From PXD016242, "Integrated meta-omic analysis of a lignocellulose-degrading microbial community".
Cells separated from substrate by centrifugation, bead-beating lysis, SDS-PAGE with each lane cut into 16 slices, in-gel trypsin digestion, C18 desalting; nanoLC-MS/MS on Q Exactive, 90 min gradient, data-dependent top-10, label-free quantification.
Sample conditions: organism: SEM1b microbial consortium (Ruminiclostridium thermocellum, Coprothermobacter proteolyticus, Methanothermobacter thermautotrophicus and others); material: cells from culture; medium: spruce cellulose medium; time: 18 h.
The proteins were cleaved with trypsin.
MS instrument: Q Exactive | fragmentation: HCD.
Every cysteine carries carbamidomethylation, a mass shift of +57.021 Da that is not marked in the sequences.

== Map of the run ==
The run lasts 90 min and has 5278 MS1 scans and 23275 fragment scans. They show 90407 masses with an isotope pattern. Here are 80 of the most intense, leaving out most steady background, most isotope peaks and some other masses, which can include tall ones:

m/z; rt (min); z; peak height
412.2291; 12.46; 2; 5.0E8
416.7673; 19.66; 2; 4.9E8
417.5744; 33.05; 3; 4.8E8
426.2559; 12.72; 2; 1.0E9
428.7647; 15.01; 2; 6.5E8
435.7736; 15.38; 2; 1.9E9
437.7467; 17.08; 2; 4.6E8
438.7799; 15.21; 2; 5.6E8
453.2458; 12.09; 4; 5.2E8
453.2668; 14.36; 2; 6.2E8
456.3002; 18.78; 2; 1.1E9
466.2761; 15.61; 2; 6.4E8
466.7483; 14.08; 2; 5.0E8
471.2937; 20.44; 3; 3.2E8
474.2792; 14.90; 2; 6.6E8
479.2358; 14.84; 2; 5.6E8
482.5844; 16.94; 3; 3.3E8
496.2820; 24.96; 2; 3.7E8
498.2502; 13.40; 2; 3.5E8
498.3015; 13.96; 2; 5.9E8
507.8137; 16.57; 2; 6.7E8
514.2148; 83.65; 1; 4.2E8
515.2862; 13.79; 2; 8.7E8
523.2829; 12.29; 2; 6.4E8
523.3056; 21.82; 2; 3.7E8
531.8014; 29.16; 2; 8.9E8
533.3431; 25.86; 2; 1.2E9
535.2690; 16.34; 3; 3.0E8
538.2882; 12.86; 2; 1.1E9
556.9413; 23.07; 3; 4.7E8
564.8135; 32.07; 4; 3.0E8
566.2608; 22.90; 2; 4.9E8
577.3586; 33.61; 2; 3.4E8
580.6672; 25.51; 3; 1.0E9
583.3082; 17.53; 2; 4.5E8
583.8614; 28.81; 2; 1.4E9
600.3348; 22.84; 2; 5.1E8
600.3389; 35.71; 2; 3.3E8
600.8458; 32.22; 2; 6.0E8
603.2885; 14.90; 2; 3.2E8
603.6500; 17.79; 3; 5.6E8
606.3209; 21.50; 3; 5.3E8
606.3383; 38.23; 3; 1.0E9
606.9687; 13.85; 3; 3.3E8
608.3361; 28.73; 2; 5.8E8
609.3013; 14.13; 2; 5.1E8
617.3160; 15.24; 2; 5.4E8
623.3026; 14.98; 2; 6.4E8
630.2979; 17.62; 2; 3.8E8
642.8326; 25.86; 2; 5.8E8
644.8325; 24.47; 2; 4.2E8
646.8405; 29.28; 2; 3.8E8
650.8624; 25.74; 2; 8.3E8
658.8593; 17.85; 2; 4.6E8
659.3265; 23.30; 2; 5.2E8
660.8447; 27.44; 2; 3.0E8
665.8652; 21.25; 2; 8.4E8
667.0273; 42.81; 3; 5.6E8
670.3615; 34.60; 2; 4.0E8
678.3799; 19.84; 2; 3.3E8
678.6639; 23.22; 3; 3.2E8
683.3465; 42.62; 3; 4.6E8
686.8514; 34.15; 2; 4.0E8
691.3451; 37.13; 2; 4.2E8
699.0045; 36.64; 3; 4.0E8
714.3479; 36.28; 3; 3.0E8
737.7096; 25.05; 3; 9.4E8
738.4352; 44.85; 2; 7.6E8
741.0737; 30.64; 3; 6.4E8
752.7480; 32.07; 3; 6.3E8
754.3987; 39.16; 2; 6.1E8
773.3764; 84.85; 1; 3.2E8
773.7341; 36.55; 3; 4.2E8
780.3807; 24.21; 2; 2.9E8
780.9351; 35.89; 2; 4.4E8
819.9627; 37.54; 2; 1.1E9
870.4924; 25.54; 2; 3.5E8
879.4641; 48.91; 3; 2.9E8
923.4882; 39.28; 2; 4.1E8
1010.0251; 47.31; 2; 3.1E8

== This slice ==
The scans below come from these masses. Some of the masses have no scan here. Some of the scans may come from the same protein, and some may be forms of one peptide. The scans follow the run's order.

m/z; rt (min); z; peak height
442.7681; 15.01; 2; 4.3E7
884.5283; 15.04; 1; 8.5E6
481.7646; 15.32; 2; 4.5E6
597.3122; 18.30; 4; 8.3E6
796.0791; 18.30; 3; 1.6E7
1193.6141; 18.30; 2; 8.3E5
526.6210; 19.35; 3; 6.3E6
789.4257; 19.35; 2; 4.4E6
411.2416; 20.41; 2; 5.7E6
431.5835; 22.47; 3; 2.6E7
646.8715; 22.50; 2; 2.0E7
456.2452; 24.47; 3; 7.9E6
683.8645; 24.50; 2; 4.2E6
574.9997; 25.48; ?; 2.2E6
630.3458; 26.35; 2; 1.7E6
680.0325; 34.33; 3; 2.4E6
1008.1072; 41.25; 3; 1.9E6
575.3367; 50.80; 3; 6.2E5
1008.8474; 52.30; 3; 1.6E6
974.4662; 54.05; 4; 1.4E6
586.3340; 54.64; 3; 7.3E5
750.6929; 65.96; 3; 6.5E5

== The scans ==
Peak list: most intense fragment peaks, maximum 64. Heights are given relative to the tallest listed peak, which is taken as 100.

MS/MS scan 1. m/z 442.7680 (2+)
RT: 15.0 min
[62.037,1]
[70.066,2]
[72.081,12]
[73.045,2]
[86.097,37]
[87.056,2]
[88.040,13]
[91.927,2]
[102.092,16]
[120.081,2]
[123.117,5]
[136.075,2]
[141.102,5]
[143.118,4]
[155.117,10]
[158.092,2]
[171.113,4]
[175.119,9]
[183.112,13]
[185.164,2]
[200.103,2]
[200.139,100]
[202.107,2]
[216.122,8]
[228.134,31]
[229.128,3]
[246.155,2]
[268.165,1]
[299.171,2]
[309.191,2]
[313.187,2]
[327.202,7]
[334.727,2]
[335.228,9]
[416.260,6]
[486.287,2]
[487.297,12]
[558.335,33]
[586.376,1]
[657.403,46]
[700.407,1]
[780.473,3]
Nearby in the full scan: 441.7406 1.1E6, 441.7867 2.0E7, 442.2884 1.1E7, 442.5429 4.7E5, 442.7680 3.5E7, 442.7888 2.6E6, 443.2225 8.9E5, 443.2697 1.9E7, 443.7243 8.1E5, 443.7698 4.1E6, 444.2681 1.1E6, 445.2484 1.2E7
Ions assigned:
72.081: imm. V
86.097: imm. L/I
87.056: a1+
143.118: int. VA-CO
158.092: y1-NH3+
171.113: int. VA
175.119: y1+
200.103: int. AAG
200.139: a2+
228.134: b2+
229.128: y2-NH3+
246.155: y2+
299.171: int. VAAG
309.191: b3-H2O+
313.187: int. AAGL
327.202: b3+
416.260: y4+
487.297: y5+
558.335: y6+
657.403: y7+
Best candidate: NIVAAGLAR
Reliability: very strong, 99%

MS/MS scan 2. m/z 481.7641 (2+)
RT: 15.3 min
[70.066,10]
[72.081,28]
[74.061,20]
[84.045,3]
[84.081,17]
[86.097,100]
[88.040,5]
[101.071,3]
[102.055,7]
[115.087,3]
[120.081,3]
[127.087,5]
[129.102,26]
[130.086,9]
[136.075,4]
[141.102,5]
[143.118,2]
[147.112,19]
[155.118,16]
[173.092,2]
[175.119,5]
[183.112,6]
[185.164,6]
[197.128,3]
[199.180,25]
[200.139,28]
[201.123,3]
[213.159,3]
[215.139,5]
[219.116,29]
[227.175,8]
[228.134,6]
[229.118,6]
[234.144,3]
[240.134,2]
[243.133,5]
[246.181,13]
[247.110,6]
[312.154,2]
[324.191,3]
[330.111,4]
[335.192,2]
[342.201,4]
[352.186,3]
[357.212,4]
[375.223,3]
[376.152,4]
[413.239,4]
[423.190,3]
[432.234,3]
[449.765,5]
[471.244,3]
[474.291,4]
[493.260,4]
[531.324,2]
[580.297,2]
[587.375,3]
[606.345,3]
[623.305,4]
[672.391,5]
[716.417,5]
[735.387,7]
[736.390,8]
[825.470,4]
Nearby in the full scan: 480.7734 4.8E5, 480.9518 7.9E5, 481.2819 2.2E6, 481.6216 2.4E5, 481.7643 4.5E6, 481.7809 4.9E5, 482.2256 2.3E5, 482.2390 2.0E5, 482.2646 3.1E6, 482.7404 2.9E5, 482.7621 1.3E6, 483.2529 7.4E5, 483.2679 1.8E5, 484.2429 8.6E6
Ions assigned:
72.081: imm. V
84.045: imm. E-H2O
84.081: imm. K-NH3
86.097: imm. L/I
102.055: imm. E
129.102: y1-H2O+
130.086: y1-NH3+
147.112: y1+
183.112: b2-CH4SO+
185.164: int. IV-CO
201.123: int. VE-CO
213.159: int. IV
215.139: int. EI-CO
219.116: a2+
229.118: int. VE
243.133: int. EI
246.181: y2+
247.110: b2+
312.154: b3-CH4SO+
324.191: int. VEI-H2O
342.201: int. VEI
357.212: y3-H2O+
375.223: y3+
376.152: b3+
449.765: prec-CH4SO++
471.244: int. EIVE
474.291: y4+
587.375: y5+
716.417: y6+
Best candidate: M(ox)VEIVEVK
Reliability: very strong, 99%

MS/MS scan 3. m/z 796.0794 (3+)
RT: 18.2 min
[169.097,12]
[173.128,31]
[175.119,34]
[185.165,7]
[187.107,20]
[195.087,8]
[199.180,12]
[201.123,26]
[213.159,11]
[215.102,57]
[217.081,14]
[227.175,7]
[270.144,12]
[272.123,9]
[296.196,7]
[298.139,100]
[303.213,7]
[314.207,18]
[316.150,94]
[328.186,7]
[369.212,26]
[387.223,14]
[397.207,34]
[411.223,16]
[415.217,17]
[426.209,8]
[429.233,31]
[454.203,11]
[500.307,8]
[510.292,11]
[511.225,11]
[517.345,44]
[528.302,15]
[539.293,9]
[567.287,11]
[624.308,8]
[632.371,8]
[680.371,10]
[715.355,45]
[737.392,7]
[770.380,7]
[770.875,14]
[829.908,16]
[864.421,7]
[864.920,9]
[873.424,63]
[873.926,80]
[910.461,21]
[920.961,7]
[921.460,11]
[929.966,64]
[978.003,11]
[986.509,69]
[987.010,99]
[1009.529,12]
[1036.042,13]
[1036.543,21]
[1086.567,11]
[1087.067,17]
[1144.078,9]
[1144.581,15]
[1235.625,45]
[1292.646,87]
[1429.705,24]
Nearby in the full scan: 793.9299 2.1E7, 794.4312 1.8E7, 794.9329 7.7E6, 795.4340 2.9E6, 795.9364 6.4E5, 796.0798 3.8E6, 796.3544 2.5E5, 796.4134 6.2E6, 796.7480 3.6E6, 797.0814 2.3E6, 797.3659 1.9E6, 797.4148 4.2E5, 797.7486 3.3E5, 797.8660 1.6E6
Ions assigned:
173.128: int. TV-CO
175.119: y1+
185.165: int. VL-CO
187.107: a2+
195.087: int. HG
199.180: int. LI-CO
201.123: int. TV
213.159: int. VL
215.102: b2+
217.081: int. DT
227.175: int. LI
296.196: int. TVL-H2O
298.139: b3-H2O+
303.213: y2+
314.207: int. TVL
316.150: b3+
387.223: a4+
397.207: b4-H2O+
415.217: b4+
429.233: int. DTVL
454.203: int. STQH
500.307: a5+
510.292: b5-H2O+
517.345: y4+
528.302: b5+
632.371: y5+
715.355: y12++
770.380: y13-H2O++
770.875: y13-NH3++
829.908: y14++
864.421: y15-H2O++
864.920: y15-H2O++ iso1
873.424: y15++
873.926: y15++ iso1
910.461: y7+
920.961: y16-H2O++
921.460: y16-NH3++
929.966: y16++
978.003: y17-NH3++
986.509: y17++
987.010: y17++ iso1
1009.529: y8+
1036.042: y18++
1036.543: y18++ iso1
1086.567: y19++
1087.067: y19++ iso1
1144.078: y20++
1144.581: y20++ iso1
1235.625: y10+
1292.646: y11+
1429.705: y12+
Best candidate: VDTVLISTQHGPEVDYDTIKR
Reliability: very strong, 99%

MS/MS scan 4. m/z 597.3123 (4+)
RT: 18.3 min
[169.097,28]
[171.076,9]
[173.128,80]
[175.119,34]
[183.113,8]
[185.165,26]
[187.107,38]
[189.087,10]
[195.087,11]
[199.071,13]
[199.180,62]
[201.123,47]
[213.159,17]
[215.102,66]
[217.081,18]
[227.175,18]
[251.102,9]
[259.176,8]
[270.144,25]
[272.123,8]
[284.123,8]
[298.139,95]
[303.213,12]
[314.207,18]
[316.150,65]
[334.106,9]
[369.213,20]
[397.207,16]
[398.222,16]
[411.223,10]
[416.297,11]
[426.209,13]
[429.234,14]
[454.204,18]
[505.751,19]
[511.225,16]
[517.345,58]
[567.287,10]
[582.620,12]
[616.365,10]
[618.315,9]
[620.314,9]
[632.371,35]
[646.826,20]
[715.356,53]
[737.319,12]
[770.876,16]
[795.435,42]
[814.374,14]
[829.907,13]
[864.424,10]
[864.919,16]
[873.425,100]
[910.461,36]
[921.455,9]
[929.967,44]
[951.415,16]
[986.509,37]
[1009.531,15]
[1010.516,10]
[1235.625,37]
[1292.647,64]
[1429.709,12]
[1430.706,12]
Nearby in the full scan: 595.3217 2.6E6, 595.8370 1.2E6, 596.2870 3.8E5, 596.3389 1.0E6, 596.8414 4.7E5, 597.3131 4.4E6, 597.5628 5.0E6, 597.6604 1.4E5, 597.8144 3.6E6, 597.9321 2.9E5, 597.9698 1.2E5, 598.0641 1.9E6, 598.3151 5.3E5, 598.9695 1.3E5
The same neutral mass as scan 3, in a different charge state and at about the same time. Shared peaks include scan 3's y10+, y11+, y12+, y12++, y14++, y15++, y16++ and y17++.
Ions assigned:
171.076: int. ST-H2O
173.128: int. TV-CO
175.119: y1+
183.113: int. TV-H2O
185.165: int. VL-CO
187.107: a2+
189.087: int. ST
195.087: int. HG
199.071: int. DT-H2O
199.180: int. LI-CO
201.123: int. TV
213.159: int. VL
215.102: b2+
217.081: int. DT
227.175: int. LI
259.176: y4++
284.123: int. GPE
298.139: b3-H2O+
303.213: y2+
314.207: int. TVL
316.150: b3+
397.207: b4-H2O+
398.222: y6++
416.297: y3+
429.234: int. DTVL
454.204: int. STQH
517.345: y4+
582.620: y15+++
618.315: y10++
620.314: y16+++
632.371: y5+
646.826: y11++
715.356: y12++
770.876: y13-NH3++
795.435: y6+
829.907: y14++
864.424: y15-H2O++
864.919: y15-NH3++
873.425: y15++
910.461: y7+
921.455: y16-NH3++
929.967: y16++
986.509: y17++
1009.531: y8+
1235.625: y10+
1292.647: y11+
1429.709: y12+
1430.706: y12+ iso1
Best candidate: VDTVLISTQHGPEVDYDTIKR
Reliability: very strong, 99%

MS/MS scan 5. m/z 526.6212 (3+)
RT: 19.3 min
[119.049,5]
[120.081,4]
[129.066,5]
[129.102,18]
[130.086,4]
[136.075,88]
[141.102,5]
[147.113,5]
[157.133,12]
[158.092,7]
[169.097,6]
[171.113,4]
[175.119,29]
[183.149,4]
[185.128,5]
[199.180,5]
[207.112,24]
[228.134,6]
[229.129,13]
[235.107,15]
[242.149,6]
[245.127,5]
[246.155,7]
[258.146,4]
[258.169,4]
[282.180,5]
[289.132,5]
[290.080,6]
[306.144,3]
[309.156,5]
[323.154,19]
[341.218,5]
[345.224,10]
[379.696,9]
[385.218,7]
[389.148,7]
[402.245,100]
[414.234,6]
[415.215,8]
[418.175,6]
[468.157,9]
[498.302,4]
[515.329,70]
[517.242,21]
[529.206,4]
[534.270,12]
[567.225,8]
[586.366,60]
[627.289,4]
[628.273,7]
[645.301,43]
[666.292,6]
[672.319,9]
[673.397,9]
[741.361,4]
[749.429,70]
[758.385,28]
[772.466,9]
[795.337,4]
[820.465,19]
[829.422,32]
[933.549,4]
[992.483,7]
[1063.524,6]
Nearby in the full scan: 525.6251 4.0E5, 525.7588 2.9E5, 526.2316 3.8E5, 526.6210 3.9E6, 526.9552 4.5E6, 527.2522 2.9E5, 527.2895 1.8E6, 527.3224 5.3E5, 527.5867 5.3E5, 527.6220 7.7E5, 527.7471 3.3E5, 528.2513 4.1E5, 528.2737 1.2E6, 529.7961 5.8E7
Ions assigned:
136.075: imm. Y
157.133: int. LA-CO
158.092: y1-NH3+
171.113: int. IG
175.119: y1+
185.128: int. LA
207.112: int. AY-CO
228.134: int. VQ
229.129: y2-NH3+
235.107: int. AY
242.149: int. QL
246.155: y2+
258.169: y5++
289.132: b2+
290.080: int. CE
306.144: int. AYA
323.154: b5++
341.218: int. VQL
345.224: y3+
379.696: b6++
385.218: y4-NH3+
389.148: int. CEV
402.245: y4+
415.215: b7++
418.175: b3+
498.302: y5-NH3+
515.329: y5+
517.242: b4+
586.366: y6+
627.289: b5-H2O+
628.273: b5-NH3+
645.301: b5+
741.361: b6-NH3+
749.429: y7+
758.385: b6+
820.465: y8+
829.422: b7+
933.549: y9+
992.483: b8+
1063.524: b9+
Best candidate: KCEVQLAYAIGVAR
Reliability: very strong, 99%

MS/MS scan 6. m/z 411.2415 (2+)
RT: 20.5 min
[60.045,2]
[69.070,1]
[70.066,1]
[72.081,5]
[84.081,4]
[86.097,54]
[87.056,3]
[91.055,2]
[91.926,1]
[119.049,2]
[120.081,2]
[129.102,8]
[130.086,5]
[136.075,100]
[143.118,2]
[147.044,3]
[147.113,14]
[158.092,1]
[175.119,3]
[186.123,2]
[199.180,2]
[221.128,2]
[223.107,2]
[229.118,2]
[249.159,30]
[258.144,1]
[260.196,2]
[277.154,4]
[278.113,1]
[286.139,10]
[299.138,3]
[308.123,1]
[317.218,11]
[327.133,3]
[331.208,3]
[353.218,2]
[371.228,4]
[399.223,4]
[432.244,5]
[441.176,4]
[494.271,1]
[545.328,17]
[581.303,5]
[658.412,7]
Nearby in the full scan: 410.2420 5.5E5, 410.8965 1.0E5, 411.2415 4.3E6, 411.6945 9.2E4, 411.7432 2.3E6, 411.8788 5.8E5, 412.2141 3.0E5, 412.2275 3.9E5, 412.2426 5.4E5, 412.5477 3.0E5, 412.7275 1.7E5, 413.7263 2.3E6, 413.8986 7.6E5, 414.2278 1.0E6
Ions assigned:
84.081: imm. K-NH3
86.097: imm. L/I
129.102: y1-H2O+
130.086: y1-NH3+
136.075: imm. Y
147.113: y1+
229.118: int. ID
249.159: a2+
260.196: y2+
277.154: b2+
286.139: int. IDG
317.218: y3+
399.223: int. IIDG
432.244: y4+
545.328: y5+
658.412: y6+
Best candidate: YIIDGIK
Reliability: very weak, 30%
Could also be: YIIDGLK [very weak, 30%]; YILDGIK [very weak, 30%]

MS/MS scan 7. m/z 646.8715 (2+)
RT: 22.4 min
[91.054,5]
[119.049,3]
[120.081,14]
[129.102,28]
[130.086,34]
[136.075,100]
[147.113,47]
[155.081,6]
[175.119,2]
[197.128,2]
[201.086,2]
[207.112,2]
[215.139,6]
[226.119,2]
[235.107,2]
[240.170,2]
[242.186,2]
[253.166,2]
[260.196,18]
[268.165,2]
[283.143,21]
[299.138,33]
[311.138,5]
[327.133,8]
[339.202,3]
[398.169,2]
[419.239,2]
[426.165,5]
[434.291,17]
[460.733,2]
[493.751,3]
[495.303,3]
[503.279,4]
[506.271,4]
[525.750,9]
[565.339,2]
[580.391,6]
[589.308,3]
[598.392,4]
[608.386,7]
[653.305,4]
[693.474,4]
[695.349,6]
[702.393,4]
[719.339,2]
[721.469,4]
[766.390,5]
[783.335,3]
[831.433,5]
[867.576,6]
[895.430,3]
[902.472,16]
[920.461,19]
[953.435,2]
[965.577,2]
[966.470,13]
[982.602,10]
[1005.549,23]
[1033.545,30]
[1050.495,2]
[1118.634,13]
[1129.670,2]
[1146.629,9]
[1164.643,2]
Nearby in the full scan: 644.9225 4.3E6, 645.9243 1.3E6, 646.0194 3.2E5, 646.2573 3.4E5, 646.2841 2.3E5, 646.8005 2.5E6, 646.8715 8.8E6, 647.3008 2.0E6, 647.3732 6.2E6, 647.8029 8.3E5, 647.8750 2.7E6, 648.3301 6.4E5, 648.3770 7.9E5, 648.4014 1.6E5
Ions assigned:
120.081: imm. F
129.102: y1-H2O+
130.086: y1-NH3+
136.075: imm. Y
147.113: y1+
226.119: int. PAG
242.186: y2-H2O+
260.196: y2+
283.143: a2+
311.138: b2+
339.202: int. PAGI
398.169: a3+
426.165: b3+
434.291: y8++
460.733: b8++
565.339: y10++
598.392: y6+
695.349: b5+
867.576: y8+
920.461: b8+
965.577: y9-NH3+
982.602: y9+
1005.549: a9+
1033.545: b9+
1118.634: a10+
1129.670: y10+
1146.629: b10+
Best candidate: YFDLRPAGIIK
Reliability: very strong, 99%

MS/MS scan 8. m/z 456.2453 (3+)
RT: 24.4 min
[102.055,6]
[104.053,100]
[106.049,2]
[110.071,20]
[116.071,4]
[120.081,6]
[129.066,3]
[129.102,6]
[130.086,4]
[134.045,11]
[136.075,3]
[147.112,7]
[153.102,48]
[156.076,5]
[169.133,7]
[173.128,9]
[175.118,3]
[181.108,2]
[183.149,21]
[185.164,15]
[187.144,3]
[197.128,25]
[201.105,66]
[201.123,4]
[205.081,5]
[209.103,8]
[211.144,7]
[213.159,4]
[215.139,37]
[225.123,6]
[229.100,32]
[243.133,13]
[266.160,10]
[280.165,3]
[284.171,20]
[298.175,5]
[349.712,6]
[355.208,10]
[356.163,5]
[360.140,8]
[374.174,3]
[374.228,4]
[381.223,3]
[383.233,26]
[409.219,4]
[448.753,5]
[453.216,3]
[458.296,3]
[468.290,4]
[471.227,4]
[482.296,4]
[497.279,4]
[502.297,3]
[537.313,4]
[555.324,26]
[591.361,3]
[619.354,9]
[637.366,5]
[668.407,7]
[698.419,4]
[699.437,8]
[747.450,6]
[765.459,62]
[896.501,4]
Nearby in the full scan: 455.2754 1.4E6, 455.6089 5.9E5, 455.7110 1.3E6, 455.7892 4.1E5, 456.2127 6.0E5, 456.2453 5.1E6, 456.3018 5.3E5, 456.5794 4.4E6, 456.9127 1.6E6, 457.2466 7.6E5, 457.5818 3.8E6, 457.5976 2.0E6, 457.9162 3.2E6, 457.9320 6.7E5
Ions assigned:
102.055: a1+
104.053: imm. M
110.071: imm. H
129.102: y1-H2O+
130.086: y1-NH3+
147.112: y1+
173.128: int. IS-CO
181.108: int. AH-CO
183.149: int. PI-CO
201.105: int. MP-CO
201.123: int. IS
209.103: int. AH
211.144: int. PI
215.139: a2+
225.123: b2-H2O+
229.100: int. MP
243.133: b2+
266.160: y2-H2O+
280.165: int. PIS-H2O
284.171: y2+
298.175: int. PIS
355.208: y3+
356.163: b3-H2O+
360.140: int. MPM
374.174: b3+
374.228: y7-H2O++
383.233: y7++
409.219: int. SLAH
448.753: y8++
453.216: b4-H2O+
468.290: y4+
471.227: b4+
482.296: int. PISLA
497.279: y9++
537.313: y5-H2O+
555.324: y5+
619.354: int. PISLAH
668.407: y6+
747.450: y7-H2O+
765.459: y7+
896.501: y8+
Best candidate: ELMPMPISLAHK
Reliability: very strong, 99%

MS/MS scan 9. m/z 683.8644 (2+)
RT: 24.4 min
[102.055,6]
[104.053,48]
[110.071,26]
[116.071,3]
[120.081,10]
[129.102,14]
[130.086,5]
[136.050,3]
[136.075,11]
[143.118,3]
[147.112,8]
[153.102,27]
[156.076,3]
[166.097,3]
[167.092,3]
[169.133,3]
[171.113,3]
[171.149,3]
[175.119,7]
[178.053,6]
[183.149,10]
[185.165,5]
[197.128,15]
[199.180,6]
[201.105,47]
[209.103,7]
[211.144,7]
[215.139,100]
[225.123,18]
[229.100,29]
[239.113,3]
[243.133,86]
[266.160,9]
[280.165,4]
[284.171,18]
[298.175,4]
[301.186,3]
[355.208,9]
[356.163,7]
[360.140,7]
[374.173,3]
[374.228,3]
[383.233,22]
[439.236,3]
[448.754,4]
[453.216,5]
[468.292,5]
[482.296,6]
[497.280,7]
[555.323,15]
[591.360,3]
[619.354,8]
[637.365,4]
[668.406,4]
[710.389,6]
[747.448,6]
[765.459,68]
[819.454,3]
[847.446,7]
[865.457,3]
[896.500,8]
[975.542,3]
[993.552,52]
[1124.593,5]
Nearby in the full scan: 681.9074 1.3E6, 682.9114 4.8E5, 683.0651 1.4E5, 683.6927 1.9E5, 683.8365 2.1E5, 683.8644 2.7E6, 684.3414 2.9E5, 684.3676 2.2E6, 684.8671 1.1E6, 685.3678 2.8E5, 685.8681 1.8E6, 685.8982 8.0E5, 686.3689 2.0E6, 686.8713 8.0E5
The same neutral mass as scan 8, in a different charge state and at about the same time. Recurring here: scan 8's y4+, y5+, y6+, y7+, y7++, y8+, y8++ and y9++.
Ions assigned:
102.055: a1+
104.053: imm. M
110.071: imm. H
129.102: y1-H2O+
130.086: y1-NH3+
147.112: y1+
183.149: int. PI-CO
201.105: int. MP-CO
209.103: int. AH
211.144: int. PI
215.139: a2+
225.123: b2-H2O+
229.100: int. MP
243.133: b2+
266.160: y2-H2O+
280.165: int. PIS-H2O
284.171: y2+
298.175: int. PIS
355.208: y3+
356.163: b3-H2O+
360.140: int. MPM
374.173: b3+
374.228: y7-H2O++
383.233: y7++
439.236: int. PMPI
448.754: y8++
453.216: b4-H2O+
468.292: y4+
482.296: int. PISLA
497.280: y9++
555.323: y5+
619.354: int. PISLAH
668.406: y6+
747.448: y7-H2O+
765.459: y7+
896.500: y8+
975.542: y9-H2O+
993.552: y9+
1124.593: y10+
Best candidate: ELMPMPISLAHK
Reliability: very strong, 99%

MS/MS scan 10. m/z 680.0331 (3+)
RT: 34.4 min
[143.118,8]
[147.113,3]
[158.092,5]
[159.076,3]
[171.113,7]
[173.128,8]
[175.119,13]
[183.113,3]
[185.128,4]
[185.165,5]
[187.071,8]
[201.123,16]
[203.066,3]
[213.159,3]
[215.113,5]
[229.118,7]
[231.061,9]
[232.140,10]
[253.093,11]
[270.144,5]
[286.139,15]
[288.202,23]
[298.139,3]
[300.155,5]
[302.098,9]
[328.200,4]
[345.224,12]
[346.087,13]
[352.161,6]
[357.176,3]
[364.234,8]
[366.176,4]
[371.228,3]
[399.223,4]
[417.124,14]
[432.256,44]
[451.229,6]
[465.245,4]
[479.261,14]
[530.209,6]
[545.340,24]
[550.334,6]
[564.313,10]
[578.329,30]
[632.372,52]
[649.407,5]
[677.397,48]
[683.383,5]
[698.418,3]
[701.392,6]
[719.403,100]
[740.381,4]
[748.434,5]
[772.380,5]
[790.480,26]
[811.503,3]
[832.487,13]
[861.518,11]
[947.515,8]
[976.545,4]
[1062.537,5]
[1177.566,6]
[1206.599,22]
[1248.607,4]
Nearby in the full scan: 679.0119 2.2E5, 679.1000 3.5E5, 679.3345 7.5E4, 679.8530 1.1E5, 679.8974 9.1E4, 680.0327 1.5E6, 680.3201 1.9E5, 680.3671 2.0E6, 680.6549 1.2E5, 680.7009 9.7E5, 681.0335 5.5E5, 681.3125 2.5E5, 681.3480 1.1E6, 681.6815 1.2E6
Ions assigned:
143.118: int. LG-CO
158.092: y1-NH3+
159.076: int. AD-CO
171.113: int. LG
173.128: int. LS-CO
175.119: y1+
183.113: int. LS-H2O
185.128: int. IA
185.165: int. VI-CO
187.071: int. AD
201.123: int. LS
203.066: int. DD-CO
213.159: int. VI
215.113: y2-NH3+
229.118: int. DL
231.061: int. DD
232.140: y2+
253.093: int. HD
300.155: int. IAD
302.098: int. ADD
328.200: y3-NH3+
345.224: y3+
346.087: int. DDD
352.161: int. HDV
364.234: b3+
366.176: int. LHD
371.228: int. LSLG
399.223: int. VIAD
417.124: int. ADDD
432.256: y4+
451.229: int. HDVV
465.245: int. LHDV
479.261: b4+
545.340: y5+
550.334: a5+
578.329: b5+
632.372: y6+
649.407: a6+
677.397: b6+
701.392: y7-H2O+
719.403: y7+
790.480: b7+
832.487: y8+
861.518: b8+
947.515: y9+
976.545: b9+
1062.537: y10+
1177.566: y11+
1206.599: b11+
1248.607: y12+
Best candidate: LLHDVVIADDDLSSLSLGR
Reliability: very strong, 99%

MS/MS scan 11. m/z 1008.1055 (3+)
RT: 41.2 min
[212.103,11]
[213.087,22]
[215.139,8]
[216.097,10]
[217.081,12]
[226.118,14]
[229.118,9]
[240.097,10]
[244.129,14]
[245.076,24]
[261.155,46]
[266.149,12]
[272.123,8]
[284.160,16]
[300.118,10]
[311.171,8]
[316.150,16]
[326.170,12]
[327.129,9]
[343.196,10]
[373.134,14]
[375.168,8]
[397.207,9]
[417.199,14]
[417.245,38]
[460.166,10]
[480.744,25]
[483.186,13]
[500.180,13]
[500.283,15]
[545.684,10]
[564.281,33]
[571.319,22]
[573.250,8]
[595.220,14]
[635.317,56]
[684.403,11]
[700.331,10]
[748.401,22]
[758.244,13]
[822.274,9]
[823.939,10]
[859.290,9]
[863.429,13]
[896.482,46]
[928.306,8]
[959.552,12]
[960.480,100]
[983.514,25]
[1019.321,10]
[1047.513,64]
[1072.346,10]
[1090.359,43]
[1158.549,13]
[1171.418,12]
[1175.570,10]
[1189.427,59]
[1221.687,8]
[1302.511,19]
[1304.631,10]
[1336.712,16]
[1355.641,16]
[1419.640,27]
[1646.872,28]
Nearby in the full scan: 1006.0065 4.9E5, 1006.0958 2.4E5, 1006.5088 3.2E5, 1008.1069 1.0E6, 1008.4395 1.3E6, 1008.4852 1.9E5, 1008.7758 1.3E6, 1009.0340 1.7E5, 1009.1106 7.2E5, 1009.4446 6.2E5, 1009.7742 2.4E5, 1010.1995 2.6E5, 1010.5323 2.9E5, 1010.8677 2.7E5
Ions assigned:
213.087: int. PD
215.139: int. LT
216.097: int. QS
217.081: int. DT
229.118: int. ID
244.129: y2-NH3+
245.076: int. DE
261.155: y2+
300.118: int. SPD
316.150: int. SID
326.170: int. PDI
343.196: y3-NH3+
373.134: int. DEQ
375.168: int. AM(ox)GV
397.207: int. PDIA
417.199: int. TSID
417.245: y4+
460.166: int. DEQS
480.744: y9++
483.186: b4+
500.283: y5-CH4SO+
564.281: y5+
571.319: y6-CH4SO+
635.317: y6+
684.403: y7-CH4SO+
748.401: y7+
758.244: b6+
859.290: b7+
863.429: y8+
896.482: y9-CH4SO+
960.480: y9+
983.514: y10-CH4SO+
1019.321: b8+
1047.513: y10+
1072.346: b9-H2O+
1090.359: b9+
1158.549: y11-NH3+
1171.418: b10-H2O+
1175.570: y11+
1189.427: b10+
1302.511: b11+
1355.641: y13-CH4SO+
1419.640: y13+
Best candidate: YGFDCDTCAVLTSIDEQSPDIAM(ox)GVNK
Reliability: very strong, 99%

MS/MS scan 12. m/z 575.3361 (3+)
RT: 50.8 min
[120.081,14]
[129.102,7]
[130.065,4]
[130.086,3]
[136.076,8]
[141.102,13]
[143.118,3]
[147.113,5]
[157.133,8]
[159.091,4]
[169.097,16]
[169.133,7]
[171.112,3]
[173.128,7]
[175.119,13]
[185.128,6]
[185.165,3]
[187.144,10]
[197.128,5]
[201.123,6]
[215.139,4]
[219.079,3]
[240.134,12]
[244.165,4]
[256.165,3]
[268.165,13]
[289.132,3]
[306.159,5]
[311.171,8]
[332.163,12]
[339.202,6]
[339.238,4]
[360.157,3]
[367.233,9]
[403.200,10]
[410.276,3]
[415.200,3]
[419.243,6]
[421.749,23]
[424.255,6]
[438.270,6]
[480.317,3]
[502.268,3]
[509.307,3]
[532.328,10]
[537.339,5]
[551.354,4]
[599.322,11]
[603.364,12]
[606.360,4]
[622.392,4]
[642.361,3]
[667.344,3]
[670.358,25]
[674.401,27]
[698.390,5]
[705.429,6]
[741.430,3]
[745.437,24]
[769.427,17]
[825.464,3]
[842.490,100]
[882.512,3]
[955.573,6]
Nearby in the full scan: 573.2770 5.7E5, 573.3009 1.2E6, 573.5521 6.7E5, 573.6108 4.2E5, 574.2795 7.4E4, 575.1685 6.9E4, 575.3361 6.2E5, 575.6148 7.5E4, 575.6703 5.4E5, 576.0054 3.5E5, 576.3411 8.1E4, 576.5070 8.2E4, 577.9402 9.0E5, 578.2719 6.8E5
Ions assigned:
141.102: int. AP-CO
143.118: int. VA-CO
157.133: a2+
169.097: int. AP
169.133: int. PV-CO
171.112: int. VA
175.119: y1+
185.128: b2+
197.128: int. PV
219.079: int. M(ox)A
240.134: int. PAA
256.165: int. AAL
268.165: b3-CH4SO+
289.132: y2-NH3+
306.159: y2+
311.171: int. PAAA
332.163: b3+
339.202: b4-CH4SO+
367.233: int. PVAV
403.200: b4+
415.200: int. M(ox)APV
419.243: y3+
421.749: y8++
424.255: int. PAAAL
480.317: int. PVAVL
532.328: y4+
537.339: int. PAAALL
599.322: b6+
603.364: y5+
606.360: b7-CH4SO+
642.361: a7+
670.358: b7+
674.401: y6+
705.429: b8-CH4SO+
741.430: a8+
745.437: y7+
769.427: b8+
825.464: y8-NH3+
842.490: y8+
882.512: b9+
955.573: y9+
Best candidate: ALM(ox)APVAVLPAAALLMR
Reliability: very strong, 99%

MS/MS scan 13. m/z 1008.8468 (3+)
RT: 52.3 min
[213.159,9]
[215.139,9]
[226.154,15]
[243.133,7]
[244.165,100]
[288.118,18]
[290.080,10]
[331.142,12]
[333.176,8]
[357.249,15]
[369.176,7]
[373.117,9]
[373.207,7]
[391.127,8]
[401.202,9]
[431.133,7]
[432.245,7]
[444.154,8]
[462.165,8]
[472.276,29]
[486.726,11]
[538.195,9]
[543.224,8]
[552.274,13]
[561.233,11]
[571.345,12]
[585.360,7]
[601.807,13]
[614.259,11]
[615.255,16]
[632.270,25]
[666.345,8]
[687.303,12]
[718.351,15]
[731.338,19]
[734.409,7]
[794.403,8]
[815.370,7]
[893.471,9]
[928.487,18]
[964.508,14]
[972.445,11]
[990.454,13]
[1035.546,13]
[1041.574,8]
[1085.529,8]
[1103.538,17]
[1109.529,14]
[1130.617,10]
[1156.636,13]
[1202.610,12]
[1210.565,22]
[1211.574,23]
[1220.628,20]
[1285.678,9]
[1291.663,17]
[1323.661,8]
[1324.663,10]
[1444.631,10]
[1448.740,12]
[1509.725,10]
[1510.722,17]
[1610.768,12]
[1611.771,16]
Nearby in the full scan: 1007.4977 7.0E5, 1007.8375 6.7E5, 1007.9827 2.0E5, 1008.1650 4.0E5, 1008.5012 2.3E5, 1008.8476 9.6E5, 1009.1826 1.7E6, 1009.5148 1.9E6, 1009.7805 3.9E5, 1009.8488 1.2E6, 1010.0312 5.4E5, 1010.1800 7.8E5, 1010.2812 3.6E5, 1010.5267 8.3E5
Ions assigned:
213.159: int. LV
215.139: int. IT
226.154: y2-H2O+
243.133: int. EI
244.165: y2+
288.118: int. TGE
290.080: int. CE
331.142: b3+
357.249: y3+
373.117: int. CET-H2O
373.207: int. TAVT
391.127: int. CET
401.202: int. ETAV
462.165: int. ACET
472.276: y4+
538.195: int. CYVD
543.224: b5-H2O+
561.233: b5+
571.345: y5+
614.259: b6-H2O+
632.270: b6+
731.338: b7+
734.409: y6+
972.445: b10-H2O+
990.454: b10+
1085.529: b11-H2O+
1103.538: b11+
1109.529: y9+
1202.610: b12+
1210.565: y10+
1211.574: y10+ iso1
1323.661: y11+
1324.663: y11+ iso1
1509.725: y13+
1510.722: y13+ iso1
1610.768: y14+
1611.771: y14+ iso1
Best candidate: VACETAVTTGLVLVTGEITTNCYVDIPK
Reliability: very strong, 99%

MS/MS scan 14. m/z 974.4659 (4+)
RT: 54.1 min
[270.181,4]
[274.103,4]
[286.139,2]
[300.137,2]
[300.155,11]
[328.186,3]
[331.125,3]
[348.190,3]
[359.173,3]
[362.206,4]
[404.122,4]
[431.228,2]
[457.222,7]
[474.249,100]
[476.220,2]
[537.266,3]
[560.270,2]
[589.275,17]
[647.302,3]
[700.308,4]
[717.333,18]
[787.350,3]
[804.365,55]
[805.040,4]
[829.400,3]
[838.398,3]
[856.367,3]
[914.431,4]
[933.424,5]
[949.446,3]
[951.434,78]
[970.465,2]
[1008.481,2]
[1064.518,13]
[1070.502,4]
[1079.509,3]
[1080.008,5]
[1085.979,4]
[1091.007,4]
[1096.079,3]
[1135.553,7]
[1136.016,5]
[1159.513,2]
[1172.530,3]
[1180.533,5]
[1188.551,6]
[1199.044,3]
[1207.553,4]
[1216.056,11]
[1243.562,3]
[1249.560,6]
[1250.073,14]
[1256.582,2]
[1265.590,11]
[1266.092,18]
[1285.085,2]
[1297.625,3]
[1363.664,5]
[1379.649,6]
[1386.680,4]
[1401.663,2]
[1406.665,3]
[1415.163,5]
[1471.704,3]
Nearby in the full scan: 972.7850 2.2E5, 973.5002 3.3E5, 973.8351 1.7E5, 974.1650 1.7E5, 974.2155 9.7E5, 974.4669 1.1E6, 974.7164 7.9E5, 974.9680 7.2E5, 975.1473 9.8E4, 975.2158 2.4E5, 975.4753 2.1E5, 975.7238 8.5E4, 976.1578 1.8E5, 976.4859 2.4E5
Ions assigned:
274.103: int. SDA
286.139: y5-H2O++
300.137: int. PMA
300.155: int. LDA
328.186: int. VLD
331.125: int. SQD
348.190: int. IFS
359.173: y6++
362.206: b3+
404.122: int. CDQ
431.228: b4-H2O+
457.222: y4-NH3+
474.249: y4+
476.220: y8++
560.270: b5-H2O+
589.275: y5+
647.302: b6-H2O+
700.308: y6-NH3+
717.333: y6+
804.365: y7+
933.424: y8-H2O+
951.434: y8+
1064.518: y9+
1070.502: b19-H2O++
1079.509: b19++
1080.008: b19++ iso1
1135.553: y10+
1180.533: b21++
1188.551: b11+
1207.553: b22-NH3++
1216.056: b22++
1256.582: b23-H2O++
1265.590: b23++
1266.092: b23++ iso1
1363.664: y12+
1379.649: b25++
1415.163: b26++
1471.704: b27++
Best candidate: LFTSESVTEGHPDKICDQISDAVLDAIFSQDPMAR with an M+2 precursor
Reliability: strong, 90%

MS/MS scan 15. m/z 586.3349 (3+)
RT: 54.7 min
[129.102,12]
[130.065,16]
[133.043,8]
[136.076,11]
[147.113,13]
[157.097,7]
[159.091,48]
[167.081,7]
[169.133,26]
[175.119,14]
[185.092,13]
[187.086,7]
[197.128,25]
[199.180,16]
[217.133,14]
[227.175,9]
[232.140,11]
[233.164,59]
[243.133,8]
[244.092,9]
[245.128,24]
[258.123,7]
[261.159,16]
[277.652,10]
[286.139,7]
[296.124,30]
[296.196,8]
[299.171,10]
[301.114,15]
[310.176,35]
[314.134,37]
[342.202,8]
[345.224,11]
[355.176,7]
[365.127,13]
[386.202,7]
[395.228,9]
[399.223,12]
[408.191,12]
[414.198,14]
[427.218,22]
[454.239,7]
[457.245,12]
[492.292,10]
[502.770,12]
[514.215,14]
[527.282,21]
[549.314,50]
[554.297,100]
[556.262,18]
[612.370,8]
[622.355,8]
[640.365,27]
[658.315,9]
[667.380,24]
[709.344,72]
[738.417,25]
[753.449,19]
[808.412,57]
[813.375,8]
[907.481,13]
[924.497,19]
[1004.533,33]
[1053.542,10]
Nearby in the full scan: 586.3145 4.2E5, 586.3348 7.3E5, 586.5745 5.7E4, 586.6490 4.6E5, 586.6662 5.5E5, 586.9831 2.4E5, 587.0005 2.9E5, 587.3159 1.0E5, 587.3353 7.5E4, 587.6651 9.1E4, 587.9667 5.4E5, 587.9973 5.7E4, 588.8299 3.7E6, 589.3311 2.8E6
Ions assigned:
133.043: imm. C(cam)
175.119: y1+
199.180: a2+
227.175: b2+
232.140: y2+
296.196: int. PVV
299.171: int. QGI
301.114: int. DQG
342.202: b3+
345.224: y3+
355.176: y6++
365.127: int. CGF
414.198: int. LDQG
454.239: y8++
492.292: y4+
502.770: y9++
527.282: b5+
549.314: y5+
612.370: a6+
622.355: b6-H2O+
640.365: b6+
709.344: y6+
753.449: b7+
808.412: y7+
907.481: y8+
1004.533: y9+
Best candidate: LLDQGIIPVVCGFLGR
Reliability: strong, 90%

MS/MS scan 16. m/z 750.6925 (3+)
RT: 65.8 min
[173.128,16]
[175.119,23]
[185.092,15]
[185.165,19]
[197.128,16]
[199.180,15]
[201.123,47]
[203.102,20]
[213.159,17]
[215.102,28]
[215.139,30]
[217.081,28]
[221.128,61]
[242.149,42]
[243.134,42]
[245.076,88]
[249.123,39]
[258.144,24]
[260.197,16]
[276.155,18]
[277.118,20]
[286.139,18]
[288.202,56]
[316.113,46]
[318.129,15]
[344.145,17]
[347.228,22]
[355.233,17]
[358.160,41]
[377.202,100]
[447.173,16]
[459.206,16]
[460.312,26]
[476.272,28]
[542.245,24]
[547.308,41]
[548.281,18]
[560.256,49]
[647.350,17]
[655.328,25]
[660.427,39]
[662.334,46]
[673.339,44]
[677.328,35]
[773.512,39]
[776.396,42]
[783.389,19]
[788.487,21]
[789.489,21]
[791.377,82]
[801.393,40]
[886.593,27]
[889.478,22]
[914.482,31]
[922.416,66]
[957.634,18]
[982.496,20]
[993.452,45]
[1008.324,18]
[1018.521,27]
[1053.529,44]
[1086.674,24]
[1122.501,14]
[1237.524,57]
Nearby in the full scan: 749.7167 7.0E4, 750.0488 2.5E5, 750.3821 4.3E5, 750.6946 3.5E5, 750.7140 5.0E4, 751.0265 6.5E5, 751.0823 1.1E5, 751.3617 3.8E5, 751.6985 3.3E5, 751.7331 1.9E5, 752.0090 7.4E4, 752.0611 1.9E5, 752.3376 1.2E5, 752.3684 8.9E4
Ions assigned:
185.092: b2-H2O+
203.102: b2+
258.144: y2-H2O+
276.155: y2+
286.139: int. DAV
316.113: int. DEA
318.129: b3+
344.145: int. VDE
355.233: int. LLQ
358.160: int. DEL
377.202: y3+
447.173: b4+
459.206: int. TDEL
476.272: y4+
542.245: b5-H2O+
547.308: y5+
560.256: b5+
655.328: b6-H2O+
662.334: y6+
673.339: b6+
783.389: b7-H2O+
791.377: y7+
801.393: b7+
914.482: b8+
922.416: y8+
993.452: y9+
1122.501: y10+
1237.524: y11+
Best candidate: TTDELLQIVDEAMEDAVTEK
Reliability: very strong, 99%

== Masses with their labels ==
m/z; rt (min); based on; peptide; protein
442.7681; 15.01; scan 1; NIVAAGLAR; metK
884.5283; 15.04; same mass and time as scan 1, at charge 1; NIVAAGLAR; metK
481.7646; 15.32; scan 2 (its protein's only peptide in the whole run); M(ox)VEIVEVK; N-acetyltransferase domain-containing protein (L7VNG9) (rests on one peptide)
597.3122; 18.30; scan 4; VDTVLISTQHGPEVDYDTIKR; metK
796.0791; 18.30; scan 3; VDTVLISTQHGPEVDYDTIKR; metK
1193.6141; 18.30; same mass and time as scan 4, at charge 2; VDTVLISTQHGPEVDYDTIKR; metK
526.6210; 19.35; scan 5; KCEVQLAYAIGVAR; metK
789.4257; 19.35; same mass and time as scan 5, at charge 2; KCEVQLAYAIGVAR; metK
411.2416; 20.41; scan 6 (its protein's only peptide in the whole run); YIIDGIK (I or L uncertain); DNA 3'-5' helicase (A3DE23) (rests on one peptide)
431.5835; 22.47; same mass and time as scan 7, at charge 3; YFDLRPAGIIK; metK
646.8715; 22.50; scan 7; YFDLRPAGIIK; metK
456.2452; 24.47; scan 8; ELMPMPISLAHK; metK
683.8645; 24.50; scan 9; ELMPMPISLAHK; metK
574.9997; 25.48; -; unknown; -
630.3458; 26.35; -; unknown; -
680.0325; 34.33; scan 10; LLHDVVIADDDLSSLSLGR; Aspartokinase (A0A842YNK9)
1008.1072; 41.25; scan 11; YGFDCDTCAVLTSIDEQSPDIAM(ox)GVNK; metK
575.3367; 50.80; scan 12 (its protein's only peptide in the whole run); ALM(ox)APVAVLPAAALLMR; PTS system, N-acetylglucosamine-specific IIBC subunit (F4LX73) (rests on one peptide)
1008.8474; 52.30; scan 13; VACETAVTTGLVLVTGEITTNCYVDIPK; metK
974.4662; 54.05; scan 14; LFTSESVTEGHPDKICDQISDAVLDAIFSQDPMAR with an M+2 precursor; metK
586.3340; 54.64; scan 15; LLDQGIIPVVCGFLGR; Aspartokinase (A0A842YNK9)
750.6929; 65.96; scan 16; TTDELLQIVDEAMEDAVTEK; Aspartokinase (A0A842YNK9)

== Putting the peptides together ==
- Scans 1, 3, 4, 5, 7, 8, 9, 11, 13 and 14: 8 peptides of S-adenosylmethionine synthase (metK, A3DHM4, Acetivibrio thermocellus). These scans cover residues 5-67, 83-109, 144-155, 192-212, 296-318 and 344-354 of its 397 residues.
- Scans 10, 15 and 16: 3 peptides of Aspartokinase (DNK57_07100, A0A842YNK9, Methanothermobacter thermautotrophicus). These scans cover residues 46-65, 131-146 and 324-342 of its 406 residues.